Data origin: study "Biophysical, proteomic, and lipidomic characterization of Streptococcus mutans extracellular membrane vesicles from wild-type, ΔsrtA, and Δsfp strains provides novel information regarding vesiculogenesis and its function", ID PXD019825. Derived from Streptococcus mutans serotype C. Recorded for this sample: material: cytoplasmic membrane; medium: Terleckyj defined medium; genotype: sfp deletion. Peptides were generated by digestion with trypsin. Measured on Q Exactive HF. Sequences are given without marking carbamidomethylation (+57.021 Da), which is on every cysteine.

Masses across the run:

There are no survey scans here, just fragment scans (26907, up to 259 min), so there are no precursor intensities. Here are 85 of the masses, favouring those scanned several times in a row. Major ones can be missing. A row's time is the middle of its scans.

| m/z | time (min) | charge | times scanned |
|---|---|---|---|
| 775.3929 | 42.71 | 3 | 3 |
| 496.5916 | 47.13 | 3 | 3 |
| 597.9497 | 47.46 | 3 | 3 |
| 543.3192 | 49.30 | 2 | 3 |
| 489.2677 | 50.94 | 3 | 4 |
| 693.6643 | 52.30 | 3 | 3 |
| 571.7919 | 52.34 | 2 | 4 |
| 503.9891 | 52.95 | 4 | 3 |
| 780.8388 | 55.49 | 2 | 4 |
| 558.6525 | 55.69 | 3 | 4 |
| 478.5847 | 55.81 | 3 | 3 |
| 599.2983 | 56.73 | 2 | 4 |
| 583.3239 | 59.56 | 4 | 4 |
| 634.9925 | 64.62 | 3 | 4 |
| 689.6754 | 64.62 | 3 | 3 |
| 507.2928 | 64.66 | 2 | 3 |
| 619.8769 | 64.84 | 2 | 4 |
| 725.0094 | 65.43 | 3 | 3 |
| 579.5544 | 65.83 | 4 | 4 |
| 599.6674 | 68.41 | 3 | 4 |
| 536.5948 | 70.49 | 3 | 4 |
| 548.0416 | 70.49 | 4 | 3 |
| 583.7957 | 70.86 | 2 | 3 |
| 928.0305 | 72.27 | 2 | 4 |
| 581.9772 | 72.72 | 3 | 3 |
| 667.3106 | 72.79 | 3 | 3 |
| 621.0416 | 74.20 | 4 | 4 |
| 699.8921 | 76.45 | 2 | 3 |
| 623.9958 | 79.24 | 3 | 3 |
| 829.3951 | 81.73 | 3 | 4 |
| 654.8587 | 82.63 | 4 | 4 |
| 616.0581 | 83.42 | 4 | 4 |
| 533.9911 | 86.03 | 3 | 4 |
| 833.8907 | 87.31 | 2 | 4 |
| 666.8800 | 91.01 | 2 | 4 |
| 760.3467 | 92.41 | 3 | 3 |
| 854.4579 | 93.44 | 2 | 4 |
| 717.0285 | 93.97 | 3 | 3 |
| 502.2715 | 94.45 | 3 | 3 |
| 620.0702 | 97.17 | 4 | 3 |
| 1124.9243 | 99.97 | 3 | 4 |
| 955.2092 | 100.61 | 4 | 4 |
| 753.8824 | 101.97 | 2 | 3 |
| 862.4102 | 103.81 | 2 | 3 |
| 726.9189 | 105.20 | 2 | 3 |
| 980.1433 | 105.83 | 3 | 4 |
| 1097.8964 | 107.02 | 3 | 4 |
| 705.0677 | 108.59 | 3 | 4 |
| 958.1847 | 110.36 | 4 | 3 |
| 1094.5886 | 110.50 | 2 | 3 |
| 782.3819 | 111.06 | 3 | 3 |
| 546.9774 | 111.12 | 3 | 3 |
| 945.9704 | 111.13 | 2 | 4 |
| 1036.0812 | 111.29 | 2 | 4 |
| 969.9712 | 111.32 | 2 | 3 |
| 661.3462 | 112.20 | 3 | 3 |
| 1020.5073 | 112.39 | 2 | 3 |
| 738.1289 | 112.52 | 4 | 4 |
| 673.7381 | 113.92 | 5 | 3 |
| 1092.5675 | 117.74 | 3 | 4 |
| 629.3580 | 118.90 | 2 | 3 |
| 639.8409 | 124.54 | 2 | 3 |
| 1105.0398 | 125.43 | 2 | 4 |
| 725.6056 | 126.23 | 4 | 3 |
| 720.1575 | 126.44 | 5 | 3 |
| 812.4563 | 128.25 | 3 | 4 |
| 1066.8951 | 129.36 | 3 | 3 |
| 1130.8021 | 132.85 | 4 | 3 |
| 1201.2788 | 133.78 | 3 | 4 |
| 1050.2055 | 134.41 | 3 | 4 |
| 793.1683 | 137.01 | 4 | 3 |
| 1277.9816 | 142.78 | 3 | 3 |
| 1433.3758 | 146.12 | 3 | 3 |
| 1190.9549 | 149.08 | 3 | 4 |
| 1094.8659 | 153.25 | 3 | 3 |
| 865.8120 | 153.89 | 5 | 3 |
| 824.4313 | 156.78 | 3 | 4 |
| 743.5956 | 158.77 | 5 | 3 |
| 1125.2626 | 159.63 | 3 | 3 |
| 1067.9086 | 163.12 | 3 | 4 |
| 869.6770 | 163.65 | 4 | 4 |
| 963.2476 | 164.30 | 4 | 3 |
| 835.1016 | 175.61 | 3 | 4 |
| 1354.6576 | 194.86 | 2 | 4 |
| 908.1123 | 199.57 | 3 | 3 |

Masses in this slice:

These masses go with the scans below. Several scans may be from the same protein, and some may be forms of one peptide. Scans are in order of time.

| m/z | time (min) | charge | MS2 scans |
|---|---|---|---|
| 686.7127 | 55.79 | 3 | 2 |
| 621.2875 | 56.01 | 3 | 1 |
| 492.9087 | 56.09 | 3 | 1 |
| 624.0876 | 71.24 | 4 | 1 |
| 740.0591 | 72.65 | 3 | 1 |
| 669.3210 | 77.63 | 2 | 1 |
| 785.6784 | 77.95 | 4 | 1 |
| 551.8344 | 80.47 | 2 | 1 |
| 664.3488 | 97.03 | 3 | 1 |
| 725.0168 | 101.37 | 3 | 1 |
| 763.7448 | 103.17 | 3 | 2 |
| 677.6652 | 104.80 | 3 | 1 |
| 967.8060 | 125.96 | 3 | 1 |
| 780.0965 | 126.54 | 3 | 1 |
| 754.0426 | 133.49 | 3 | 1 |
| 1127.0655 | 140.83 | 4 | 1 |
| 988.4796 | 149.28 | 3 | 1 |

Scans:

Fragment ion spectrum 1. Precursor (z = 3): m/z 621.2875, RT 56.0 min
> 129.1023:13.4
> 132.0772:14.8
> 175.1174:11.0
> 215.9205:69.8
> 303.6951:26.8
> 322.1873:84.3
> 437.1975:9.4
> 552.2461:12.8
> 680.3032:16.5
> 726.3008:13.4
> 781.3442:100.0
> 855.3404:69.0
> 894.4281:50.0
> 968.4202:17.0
Candidates:
  NNHAGTMEIITQDDFR (99%)
Peak identities:
781.3442	y6+
322.1873	y2+
855.3404	b8+
894.4281	y7+
968.4202	b9+
680.3032	y5+
726.3008	b7+
552.2461	y4+
175.1174	y1+
437.1975	b4+

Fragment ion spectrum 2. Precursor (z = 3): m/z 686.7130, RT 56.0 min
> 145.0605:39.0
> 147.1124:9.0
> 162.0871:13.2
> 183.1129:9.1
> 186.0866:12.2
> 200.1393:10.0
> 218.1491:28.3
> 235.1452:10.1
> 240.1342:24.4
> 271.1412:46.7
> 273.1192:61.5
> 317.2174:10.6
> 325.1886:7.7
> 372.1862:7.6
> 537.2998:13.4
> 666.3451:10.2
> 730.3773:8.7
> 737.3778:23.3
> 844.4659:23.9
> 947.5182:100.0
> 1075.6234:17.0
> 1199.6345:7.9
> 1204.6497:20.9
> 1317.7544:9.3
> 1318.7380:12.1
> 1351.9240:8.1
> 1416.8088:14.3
Candidates:
  SGQVNGVVLEKPIAEGYVAK (99%)
Peak identities:
947.5182	y9+
273.1192	b3+
271.1412	VNG internal
145.0605	b2+
218.1491	y2+
737.3778	y7+
1204.6497	y11+
1075.6234	y10+
1416.8088	y13+
537.2998	y5+
186.0866	GQ internal
317.2174	y3+
666.3451	y6+
200.1393	y2-H2O+
147.1124	y1+
372.1862	b4+

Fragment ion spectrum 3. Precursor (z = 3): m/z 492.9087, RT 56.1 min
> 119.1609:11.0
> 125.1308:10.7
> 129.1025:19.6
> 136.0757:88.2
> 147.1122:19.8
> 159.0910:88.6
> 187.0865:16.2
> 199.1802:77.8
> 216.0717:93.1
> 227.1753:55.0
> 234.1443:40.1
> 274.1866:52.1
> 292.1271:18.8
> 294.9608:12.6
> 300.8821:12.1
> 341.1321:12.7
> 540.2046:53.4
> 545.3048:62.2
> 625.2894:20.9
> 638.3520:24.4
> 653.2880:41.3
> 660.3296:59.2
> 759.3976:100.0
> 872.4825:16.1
Candidates:
  GTEHDIWYQLSK (90%)
Peak identities:
159.0910	immonium W
136.0757	immonium Y
540.2046	b5+
653.2880	b6+
234.1443	y2+
638.3520	y5+
625.2894	a6+
147.1122	y1+
129.1025	y1-H2O+
Likely interfering peptide: ILVDGVDVR/2 at m/z 493.29, with b2+ 227.1753, y2+ 274.1866, y5+ 545.3048, y6+ 660.3296, y7+ 759.3976, y8+ 872.4825

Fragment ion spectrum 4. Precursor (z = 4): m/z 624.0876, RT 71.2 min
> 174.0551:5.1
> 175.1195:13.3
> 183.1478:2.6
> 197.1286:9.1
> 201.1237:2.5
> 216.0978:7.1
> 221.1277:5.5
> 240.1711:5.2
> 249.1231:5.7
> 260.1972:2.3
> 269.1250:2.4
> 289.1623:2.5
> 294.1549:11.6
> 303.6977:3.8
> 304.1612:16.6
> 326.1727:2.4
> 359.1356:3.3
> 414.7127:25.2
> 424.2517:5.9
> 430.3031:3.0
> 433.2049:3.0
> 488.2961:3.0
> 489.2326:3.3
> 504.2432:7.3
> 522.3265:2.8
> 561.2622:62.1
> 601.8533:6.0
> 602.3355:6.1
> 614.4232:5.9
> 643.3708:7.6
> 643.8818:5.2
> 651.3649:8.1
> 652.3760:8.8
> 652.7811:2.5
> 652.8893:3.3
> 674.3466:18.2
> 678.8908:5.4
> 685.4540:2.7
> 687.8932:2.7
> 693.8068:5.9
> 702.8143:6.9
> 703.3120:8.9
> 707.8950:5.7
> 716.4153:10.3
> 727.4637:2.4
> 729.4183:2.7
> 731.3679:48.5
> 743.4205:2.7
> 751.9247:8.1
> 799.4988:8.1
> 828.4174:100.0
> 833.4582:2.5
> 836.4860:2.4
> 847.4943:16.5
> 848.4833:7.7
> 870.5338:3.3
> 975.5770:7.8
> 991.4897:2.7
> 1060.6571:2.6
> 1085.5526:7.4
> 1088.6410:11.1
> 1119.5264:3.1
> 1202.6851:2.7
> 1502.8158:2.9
Candidates:
  FKRPVVTFINTAGAYPGIGAEER (99%)
Peak identities:
828.4174	y8+
561.2622	y5+
731.3679	y7+
414.7127	y8++
674.3466	y6+
304.1612	y2+
175.1195	y1+
1088.6410	b9+
716.4153	b13++
197.1286	PV internal
652.3760	b11++
751.9247	b14++
975.5770	b8+
643.3708	b11-H2O++
504.2432	y4+
216.0978	NT internal
601.8533	b10++
249.1231	TF internal
707.8950	b13-NH3++
221.1277	TF-CO internal
678.8908	b12-H2O++
1119.5264	y11+
433.2049	y3+
488.2961	b8++
991.4897	y9+
687.8932	b12++
743.4205	b14-NH3++
1202.6851	b10+
201.1237	VT internal
833.4582	b15++
727.4637	b6+

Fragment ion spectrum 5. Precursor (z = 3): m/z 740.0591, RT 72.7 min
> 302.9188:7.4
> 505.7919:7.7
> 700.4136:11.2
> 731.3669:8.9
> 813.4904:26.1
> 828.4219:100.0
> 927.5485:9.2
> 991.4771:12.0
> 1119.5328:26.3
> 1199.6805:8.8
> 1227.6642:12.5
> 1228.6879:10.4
Compared with scan 4, this peptide measures about 275.17 Da lighter. Recurring here: scan 4's y7+, y8+, y9+ and y11+. Moved by the same mass: that scan's b8+ to 700.4136 (b6+ here), b9+ to 813.4904 (b7+ here).
Candidates:
  RPVVTFINTAGAYPGIGAEER (90%)
Peak identities:
828.4219	y8+
1119.5328	y11+
813.4904	b7+
1227.6642	b12+
991.4771	y9+
700.4136	b6+
927.5485	b8+
731.3669	y7+
1199.6805	a12+
505.7919	b9-H2O++

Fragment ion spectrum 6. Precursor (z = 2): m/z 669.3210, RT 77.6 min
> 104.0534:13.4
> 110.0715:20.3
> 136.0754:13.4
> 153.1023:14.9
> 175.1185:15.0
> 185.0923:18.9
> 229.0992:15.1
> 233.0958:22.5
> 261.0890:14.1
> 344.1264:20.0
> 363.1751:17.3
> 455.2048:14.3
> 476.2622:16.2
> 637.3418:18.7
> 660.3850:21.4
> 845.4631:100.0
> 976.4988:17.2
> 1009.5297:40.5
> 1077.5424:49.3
Candidates:
  EMTMGQALLMGR (99%)
Peak identities:
845.4631	y8+
1077.5424	y10+
233.0958	a2+
660.3850	y6+
344.1264	b3-H2O+
363.1751	y3+
976.4988	y9+
476.2622	y4+
175.1185	y1+
261.0890	b2+
104.0534	immonium M

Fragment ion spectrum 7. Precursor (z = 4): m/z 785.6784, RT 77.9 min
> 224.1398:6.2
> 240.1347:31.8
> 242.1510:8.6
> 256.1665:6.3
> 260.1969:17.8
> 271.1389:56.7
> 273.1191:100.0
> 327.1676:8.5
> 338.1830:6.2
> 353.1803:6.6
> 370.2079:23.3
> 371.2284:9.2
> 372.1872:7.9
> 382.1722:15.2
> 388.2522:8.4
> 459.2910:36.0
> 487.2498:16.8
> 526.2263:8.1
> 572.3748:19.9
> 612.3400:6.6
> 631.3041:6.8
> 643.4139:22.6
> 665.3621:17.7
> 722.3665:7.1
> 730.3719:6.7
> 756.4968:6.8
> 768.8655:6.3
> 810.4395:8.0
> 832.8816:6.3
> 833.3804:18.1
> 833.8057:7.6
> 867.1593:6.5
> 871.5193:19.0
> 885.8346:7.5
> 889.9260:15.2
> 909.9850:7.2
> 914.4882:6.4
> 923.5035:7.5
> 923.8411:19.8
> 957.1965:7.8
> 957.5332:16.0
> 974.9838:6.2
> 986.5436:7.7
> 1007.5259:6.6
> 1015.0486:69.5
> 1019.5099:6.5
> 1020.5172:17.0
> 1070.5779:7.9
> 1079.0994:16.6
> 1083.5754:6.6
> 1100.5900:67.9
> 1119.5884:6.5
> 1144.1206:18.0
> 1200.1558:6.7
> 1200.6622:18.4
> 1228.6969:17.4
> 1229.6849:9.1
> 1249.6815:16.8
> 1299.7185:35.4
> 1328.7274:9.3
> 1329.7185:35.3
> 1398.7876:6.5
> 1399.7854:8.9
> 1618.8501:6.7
Relative to scan 2, the neutral mass is about 1081.57 Da heavier. Recurring here: that scan's b3+ and b4+. Shifted by that mass: that scan's y1+ to 1228.6969 (y11+ here), y2+ to 1299.7185 (y12+ here), y3+ to 1398.7876 (y13+ here), y5+ to 1618.8501 (y15+ here).
Candidates:
  SGQVNGVVLEKPIAEGYVAKNDDLAIAQIK (99%)
Peak identities:
273.1191	b3+
1015.0486	y19++
1100.5900	y10+
271.1389	VNG internal
459.2910	y4+
1299.7185	y12+
370.2079	VNGV internal
643.4139	y6+
572.3748	y5+
923.8411	y26+++ isotope
871.5193	y8+
1200.6622	y22++ isotope
260.1969	y2+
1228.6969	y11+
1249.6815	y23++
1079.0994	y20++
957.5332	y18-H2O++
371.2284	y3-NH3+
1399.7854	y13+ isotope
242.1510	QI internal
388.2522	y3+
526.2263	b6-NH3+
1070.5779	y20-NH3++
372.1872	b4+
986.5436	y9+
923.5035	y26+++
909.9850	y17++
756.4968	y7+
631.3041	PIAEGY internal
1618.8501	y15+
1200.1558	y22++
1083.5754	y10-NH3+
1398.7876	y13+
256.1665	GVV internal

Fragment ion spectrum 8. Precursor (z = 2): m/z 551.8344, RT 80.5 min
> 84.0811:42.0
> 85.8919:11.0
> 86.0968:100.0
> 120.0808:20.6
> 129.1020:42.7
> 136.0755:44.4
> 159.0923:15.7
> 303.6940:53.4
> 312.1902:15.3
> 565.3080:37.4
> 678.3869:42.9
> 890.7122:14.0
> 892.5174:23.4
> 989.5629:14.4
Candidates:
  IPTIIATFAR (99%)
Peak identities:
86.0968	immonium L/I
678.3869	y6+
565.3080	y5+
892.5174	y8+
120.0808	immonium F
312.1902	b3+
989.5629	y9+

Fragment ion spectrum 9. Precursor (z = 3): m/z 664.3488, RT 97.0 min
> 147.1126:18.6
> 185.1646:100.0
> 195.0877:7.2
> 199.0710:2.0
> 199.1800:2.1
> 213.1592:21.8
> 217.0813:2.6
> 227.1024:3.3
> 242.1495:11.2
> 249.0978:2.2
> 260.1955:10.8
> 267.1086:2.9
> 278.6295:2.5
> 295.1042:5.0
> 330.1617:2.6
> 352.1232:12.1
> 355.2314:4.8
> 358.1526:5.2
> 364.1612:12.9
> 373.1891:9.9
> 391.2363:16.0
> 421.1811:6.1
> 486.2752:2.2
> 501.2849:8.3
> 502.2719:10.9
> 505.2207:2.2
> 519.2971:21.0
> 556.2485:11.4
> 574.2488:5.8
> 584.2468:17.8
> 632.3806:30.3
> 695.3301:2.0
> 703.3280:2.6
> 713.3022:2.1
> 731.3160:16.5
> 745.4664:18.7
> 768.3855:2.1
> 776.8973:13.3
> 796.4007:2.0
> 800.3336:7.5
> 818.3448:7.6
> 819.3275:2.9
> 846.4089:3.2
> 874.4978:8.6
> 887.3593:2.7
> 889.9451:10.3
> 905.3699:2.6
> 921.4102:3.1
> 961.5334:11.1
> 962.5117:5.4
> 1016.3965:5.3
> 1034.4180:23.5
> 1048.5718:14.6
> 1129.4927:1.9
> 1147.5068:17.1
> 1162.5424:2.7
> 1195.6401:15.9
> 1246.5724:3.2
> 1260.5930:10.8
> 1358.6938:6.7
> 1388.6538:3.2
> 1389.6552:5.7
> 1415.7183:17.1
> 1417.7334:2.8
Candidates:
  VIPEHGYFSSEIIQMLK (99%)
Peak identities:
185.1646	a2+
632.3806	y5+
213.1592	b2+
519.2971	y4+
745.4664	y6+
147.1126	y1+
584.2468	PEHGY internal
1415.7183	y12+
731.3160	PEHGYF internal
391.2363	y3+
1195.6401	y10+
1048.5718	y9+
776.8973	y13++
364.1612	PEH internal
242.1495	IQ internal
961.5334	y8+
502.2719	y4-NH3+
260.1955	y2+
889.9451	y15++
373.1891	IQM internal
874.4978	y7+
501.2849	y4-H2O+
195.0877	HG internal
1358.6938	y11+
421.1811	PEHG internal
358.1526	HGY internal
355.2314	IIQ internal
227.1024	PE internal
1246.5724	b11+
267.1086	EH internal
217.0813	SE internal
486.2752	IIQM internal
505.2207	HGYF internal
249.0978	EH-H2O internal
768.3855	y13-NH3++
199.0710	SE-H2O internal
796.4007	b7+

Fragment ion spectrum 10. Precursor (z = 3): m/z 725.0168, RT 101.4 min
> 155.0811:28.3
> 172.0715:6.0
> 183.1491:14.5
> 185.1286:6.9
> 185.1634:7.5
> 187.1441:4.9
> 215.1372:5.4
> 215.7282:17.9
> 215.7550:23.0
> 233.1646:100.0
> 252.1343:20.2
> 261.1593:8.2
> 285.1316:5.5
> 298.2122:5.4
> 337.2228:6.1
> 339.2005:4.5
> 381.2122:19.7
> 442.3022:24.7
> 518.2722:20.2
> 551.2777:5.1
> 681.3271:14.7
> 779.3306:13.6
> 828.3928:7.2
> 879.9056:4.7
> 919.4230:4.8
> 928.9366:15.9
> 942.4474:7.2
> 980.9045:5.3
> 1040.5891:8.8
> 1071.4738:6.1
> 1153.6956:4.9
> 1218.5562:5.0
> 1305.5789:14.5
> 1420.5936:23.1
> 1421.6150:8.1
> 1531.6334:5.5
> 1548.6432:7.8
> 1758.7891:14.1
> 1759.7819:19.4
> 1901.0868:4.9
Candidates:
  FIGPPLQDSFENFYHFSK (99%)
Peak identities:
233.1646	a2+
155.0811	GP internal
1420.5936	y11+
252.1343	GPP internal
518.2722	y4+
381.2122	y3+
1759.7819	y14+ isotope
681.3271	y5+
1305.5789	y10+
1758.7891	y14+
261.1593	b2+
1548.6432	y12+
828.3928	y6+
942.4474	y7+
1071.4738	y8+
285.1316	HF internal
1531.6334	y12-NH3+
551.2777	PPLQD internal
1218.5562	y9+
919.4230	y15-H2O++
879.9056	y14++
339.2005	PLQ internal

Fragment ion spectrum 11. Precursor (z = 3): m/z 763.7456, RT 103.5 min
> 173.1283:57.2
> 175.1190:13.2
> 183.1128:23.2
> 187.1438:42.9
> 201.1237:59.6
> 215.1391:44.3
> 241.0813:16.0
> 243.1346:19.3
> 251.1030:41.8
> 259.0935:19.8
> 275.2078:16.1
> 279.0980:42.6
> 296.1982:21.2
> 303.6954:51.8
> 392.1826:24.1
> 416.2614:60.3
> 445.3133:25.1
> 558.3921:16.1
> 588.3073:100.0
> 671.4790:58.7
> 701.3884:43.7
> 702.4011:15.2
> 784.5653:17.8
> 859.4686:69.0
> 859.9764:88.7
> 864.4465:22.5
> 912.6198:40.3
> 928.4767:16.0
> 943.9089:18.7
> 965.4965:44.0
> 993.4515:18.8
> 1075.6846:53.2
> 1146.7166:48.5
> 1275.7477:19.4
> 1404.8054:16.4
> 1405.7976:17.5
Candidates:
  VTIEEPSEEEAYQILLGLKK (99%)
Peak identities:
859.9764	y15++ isotope
859.4686	y15++
201.1237	b2+
671.4790	y6+
173.1283	a2+
1075.6846	y9+
1146.7166	y10+
215.1391	TI internal
187.1438	TI-CO internal
912.6198	y8+
445.3133	y4+
183.1128	b2-H2O+
296.1982	b3-H2O+
259.0935	EE internal
1275.7477	y11+
243.1346	IE internal
784.5653	y7+
1405.7976	y12+ isotope
1404.8054	y12+
275.2078	y2+
558.3921	y5+
241.0813	EE-H2O internal

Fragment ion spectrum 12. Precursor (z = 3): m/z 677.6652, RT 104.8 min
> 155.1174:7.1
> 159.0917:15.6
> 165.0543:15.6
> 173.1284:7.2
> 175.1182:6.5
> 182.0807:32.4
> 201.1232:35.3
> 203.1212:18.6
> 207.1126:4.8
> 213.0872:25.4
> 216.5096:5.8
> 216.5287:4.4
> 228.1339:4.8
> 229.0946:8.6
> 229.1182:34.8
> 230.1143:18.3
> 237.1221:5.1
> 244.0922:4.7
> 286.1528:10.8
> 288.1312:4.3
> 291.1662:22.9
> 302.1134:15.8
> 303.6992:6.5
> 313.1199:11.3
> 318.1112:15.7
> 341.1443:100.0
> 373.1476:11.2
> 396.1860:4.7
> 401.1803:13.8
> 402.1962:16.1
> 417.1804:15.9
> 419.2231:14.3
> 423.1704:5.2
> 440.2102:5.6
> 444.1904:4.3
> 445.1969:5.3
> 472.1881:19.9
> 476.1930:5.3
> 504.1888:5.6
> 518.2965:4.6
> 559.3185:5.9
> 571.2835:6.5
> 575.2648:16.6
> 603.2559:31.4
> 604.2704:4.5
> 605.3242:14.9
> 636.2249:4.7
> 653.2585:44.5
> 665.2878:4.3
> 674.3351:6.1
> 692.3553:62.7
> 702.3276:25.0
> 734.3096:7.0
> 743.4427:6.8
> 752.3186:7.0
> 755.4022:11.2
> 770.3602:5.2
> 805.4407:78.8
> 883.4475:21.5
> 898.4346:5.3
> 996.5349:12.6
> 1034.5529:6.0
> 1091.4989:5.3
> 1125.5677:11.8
Candidates:
  VEFSAMSFNNVLSSVQSGK (99%)
Peak identities:
805.4407	y8+
692.3553	y7+
201.1232	a2+
229.1182	b2+
291.1662	y3+
402.1962	y4-NH3+
605.3242	y6+
419.2231	y4+
752.3186	b7+
734.3096	b7-H2O+
518.2965	y5+
665.2878	b6+

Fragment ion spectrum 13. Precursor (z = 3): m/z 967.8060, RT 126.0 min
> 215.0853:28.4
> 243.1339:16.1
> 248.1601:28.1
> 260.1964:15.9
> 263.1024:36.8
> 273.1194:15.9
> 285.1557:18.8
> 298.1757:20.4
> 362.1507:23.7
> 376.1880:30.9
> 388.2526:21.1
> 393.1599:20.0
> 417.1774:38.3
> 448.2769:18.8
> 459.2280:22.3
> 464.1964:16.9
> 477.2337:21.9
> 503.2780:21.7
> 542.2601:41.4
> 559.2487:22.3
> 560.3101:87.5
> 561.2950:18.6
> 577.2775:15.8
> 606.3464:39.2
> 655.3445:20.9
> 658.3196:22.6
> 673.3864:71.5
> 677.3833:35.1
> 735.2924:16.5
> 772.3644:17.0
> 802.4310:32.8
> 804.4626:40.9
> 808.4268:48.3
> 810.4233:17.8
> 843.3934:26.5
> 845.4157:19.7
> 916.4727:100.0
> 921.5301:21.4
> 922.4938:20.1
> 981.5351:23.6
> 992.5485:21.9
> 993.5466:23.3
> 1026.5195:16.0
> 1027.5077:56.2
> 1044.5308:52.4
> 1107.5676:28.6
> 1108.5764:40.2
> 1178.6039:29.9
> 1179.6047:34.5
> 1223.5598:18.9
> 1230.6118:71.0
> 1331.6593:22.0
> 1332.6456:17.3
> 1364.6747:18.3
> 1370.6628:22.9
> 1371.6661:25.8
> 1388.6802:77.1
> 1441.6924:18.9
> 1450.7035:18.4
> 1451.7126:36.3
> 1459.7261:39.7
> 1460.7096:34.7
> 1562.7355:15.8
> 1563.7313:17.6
Candidates: not identified
Part of the spectrum fits: MTFPGFDAAVNAVQSGQADALMAGTTVTK/3 at m/z 967.14, with y2+ 248.1601, y4+ 448.2769, y6+ 606.3464, y7+ 677.3833, y8+ 808.4268, y10+ 992.5485, y11+ 1107.5676, y12+ 1178.6039

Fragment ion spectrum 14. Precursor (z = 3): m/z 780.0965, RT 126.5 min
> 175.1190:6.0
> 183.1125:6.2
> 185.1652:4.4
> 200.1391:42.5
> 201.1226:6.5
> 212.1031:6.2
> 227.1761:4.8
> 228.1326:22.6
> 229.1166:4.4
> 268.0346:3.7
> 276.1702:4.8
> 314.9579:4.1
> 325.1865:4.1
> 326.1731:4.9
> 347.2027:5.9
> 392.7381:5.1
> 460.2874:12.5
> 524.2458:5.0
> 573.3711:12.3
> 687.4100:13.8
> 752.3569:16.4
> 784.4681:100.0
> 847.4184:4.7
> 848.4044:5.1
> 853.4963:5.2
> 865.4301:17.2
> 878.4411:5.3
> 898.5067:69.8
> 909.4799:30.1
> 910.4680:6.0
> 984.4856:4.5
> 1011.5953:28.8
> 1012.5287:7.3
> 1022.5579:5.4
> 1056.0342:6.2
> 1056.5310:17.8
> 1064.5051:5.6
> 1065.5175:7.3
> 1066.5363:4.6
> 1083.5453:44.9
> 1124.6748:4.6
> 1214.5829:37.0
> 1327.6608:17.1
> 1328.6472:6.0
Candidates:
  EVGTEHVLFAMLLNPNLLATR (90%)
Peak identities:
784.4681	y7+
898.5067	y8+
1083.5453	b10+
200.1391	LN-CO internal
1214.5829	b11+
1011.5953	y9+
228.1326	LN internal
865.4301	b8+
1327.6608	b12+
752.3569	b7+
687.4100	y6+
460.2874	y4+
573.3711	y5+
201.1226	a2+
212.1031	NP internal
175.1190	y1+
347.2027	y3+
392.7381	y7++
227.1761	LL internal
276.1702	y2+
847.4184	b8-H2O+
1124.6748	y10+
229.1166	b2+
325.1865	LNP internal

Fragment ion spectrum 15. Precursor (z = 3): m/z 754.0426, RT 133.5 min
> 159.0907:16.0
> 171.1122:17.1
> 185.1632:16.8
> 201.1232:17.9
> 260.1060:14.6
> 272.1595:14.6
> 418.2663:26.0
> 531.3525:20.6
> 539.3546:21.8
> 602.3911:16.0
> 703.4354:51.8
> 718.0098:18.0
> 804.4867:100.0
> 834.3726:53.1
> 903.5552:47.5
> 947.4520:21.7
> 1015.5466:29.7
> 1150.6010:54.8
Candidates:
  VCASTLSDIYSCVTTAIGTLK (99%)
Peak identities:
804.4867	y8+
1150.6010	y11+
834.3726	b8+
703.4354	y7+
903.5552	y9+
418.2663	y4+
947.4520	b9+
531.3525	y5+
201.1232	y4-NH3++
171.1122	IG internal
602.3911	y6+
272.1595	IGT internal
260.1060	b2+

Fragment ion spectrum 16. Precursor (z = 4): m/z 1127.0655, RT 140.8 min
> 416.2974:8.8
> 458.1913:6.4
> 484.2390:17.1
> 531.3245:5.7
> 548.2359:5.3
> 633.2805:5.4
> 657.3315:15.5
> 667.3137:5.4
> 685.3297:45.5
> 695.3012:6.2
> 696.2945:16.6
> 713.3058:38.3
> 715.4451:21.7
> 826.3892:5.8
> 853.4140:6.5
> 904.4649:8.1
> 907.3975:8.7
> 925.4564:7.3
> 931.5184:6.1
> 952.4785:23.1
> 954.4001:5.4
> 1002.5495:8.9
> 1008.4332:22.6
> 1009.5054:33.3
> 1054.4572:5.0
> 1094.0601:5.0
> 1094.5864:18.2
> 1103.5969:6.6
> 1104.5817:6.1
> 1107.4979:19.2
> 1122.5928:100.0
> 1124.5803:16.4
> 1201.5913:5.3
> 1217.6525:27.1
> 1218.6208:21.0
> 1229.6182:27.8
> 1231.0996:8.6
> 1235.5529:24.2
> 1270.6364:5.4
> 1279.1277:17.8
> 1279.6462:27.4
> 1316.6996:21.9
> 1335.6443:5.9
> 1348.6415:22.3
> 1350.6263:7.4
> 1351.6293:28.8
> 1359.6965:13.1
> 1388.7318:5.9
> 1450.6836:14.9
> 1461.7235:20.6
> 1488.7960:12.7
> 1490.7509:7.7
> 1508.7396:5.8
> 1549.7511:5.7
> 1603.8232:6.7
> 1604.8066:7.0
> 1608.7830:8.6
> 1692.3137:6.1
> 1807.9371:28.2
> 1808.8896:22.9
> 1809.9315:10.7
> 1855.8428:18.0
Candidates: unassigned

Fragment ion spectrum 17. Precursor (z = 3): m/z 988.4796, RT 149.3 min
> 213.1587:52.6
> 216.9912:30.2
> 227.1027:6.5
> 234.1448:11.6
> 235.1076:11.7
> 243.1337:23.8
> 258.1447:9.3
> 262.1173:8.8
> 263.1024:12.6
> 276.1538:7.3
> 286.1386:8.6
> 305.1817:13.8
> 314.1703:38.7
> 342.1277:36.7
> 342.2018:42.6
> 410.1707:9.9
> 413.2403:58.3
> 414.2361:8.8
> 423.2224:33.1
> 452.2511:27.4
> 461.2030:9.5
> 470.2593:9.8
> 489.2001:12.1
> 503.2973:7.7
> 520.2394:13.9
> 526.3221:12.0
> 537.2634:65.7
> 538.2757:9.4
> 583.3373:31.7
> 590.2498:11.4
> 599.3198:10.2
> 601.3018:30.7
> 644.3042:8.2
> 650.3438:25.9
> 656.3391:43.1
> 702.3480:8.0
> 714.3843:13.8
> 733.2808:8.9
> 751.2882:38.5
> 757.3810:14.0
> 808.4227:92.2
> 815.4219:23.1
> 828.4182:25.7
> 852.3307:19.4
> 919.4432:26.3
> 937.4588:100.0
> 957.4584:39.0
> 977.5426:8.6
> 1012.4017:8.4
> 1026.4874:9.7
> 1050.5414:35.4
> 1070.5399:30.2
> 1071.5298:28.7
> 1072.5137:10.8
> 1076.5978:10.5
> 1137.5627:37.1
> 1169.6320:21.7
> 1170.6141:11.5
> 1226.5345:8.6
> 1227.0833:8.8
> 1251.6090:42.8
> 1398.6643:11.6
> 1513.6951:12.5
Candidates:
  VIEALGMTPEDFFDFNSLEGTINFEK (90%)
Peak identities:
937.4588	y8+
808.4227	y7+
537.2634	y4+
413.2403	b4+
213.1587	b2+
1251.6090	y11+
342.2018	b3+
314.1703	IEA internal
751.2882	PEDFFD internal
1137.5627	y10+
342.1277	PED internal
1050.5414	y9+
423.2224	y3+
583.3373	b6+
919.4432	y8-H2O+
650.3438	y5+
243.1337	IE internal
815.4219	b8+
520.2394	y4-NH3+
714.3843	b7+
263.1024	DF internal
1513.6951	y13+
526.3221	b5+
235.1076	DF-CO internal
1398.6643	y12+
410.1707	DFF internal
258.1447	y2-H2O+
262.1173	FN internal
276.1538	y2+
227.1027	PE internal

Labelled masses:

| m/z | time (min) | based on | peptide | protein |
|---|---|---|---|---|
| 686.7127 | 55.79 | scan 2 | SGQVNGVVLEKPIAEGYVAK | Transporter substrate-binding domain-containing protein (A0AAX1K4K2) |
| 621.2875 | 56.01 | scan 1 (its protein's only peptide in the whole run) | NNHAGTMEIITQDDFR | ABC transporter permease (A0AAX1K450) (rests on one peptide) |
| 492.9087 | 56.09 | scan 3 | GTEHDIWYQLSK | citZ |
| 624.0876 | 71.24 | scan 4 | FKRPVVTFINTAGAYPGIGAEER | accA |
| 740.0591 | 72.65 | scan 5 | RPVVTFINTAGAYPGIGAEER | accA |
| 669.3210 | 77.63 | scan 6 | EMTMGQALLMGR | Dihydrofolate reductase (A0AAX1K4C8) |
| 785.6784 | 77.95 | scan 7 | SGQVNGVVLEKPIAEGYVAKNDDLAIAQIK | Transporter substrate-binding domain-containing protein (A0AAX1K4K2) |
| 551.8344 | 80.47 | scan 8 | IPTIIATFAR | citZ |
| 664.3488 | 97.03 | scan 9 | VIPEHGYFSSEIIQMLK | accA |
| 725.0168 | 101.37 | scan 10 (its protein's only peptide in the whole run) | FIGPPLQDSFENFYHFSK | HAD family hydrolase (A0AAX1K3C6) (rests on one peptide) |
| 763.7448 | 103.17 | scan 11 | VTIEEPSEEEAYQILLGLKK | clpC |
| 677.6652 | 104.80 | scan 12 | VEFSAMSFNNVLSSVQSGK | Transporter substrate-binding domain-containing protein (A0AAX1K4K2) |
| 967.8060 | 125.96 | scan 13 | not assigned | - |
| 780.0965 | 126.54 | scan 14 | EVGTEHVLFAMLLNPNLLATR | clpC |
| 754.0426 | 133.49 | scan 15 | VCASTLSDIYSCVTTAIGTLK | citZ |
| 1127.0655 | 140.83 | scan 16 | not assigned | - |
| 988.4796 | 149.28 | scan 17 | VIEALGMTPEDFFDFNSLEGTINFEK | Transcriptional regulator (Q8DWC8) |

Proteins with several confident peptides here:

- Scans 2, 7 and 12: 3 peptides of Transporter substrate-binding domain-containing protein (IGS65_004050, A0AAX1K4K2). These scans cover residues 83-101 and 189-218 of its 271 residues.
- Scans 3, 8 and 15: 3 peptides of Citrate synthase (citZ, Q59939). These scans cover residues 128-137, 195-215 and 281-292 of its 372 residues.
- Scans 4, 5 and 9: 3 peptides of Acetyl-coenzyme A carboxylase carboxyl transferase subunit alpha (accA, A0AAX1K2C5). These scans cover residues 97-119 and 211-227 of its 256 residues.
- Scans 11 and 14: 2 peptides of Class III stress response-related ATP-dependent Clp protease, ATP-binding subunit (clpC, Q8DS14). These scans cover residues 106-126 and 368-387 of its 813 residues.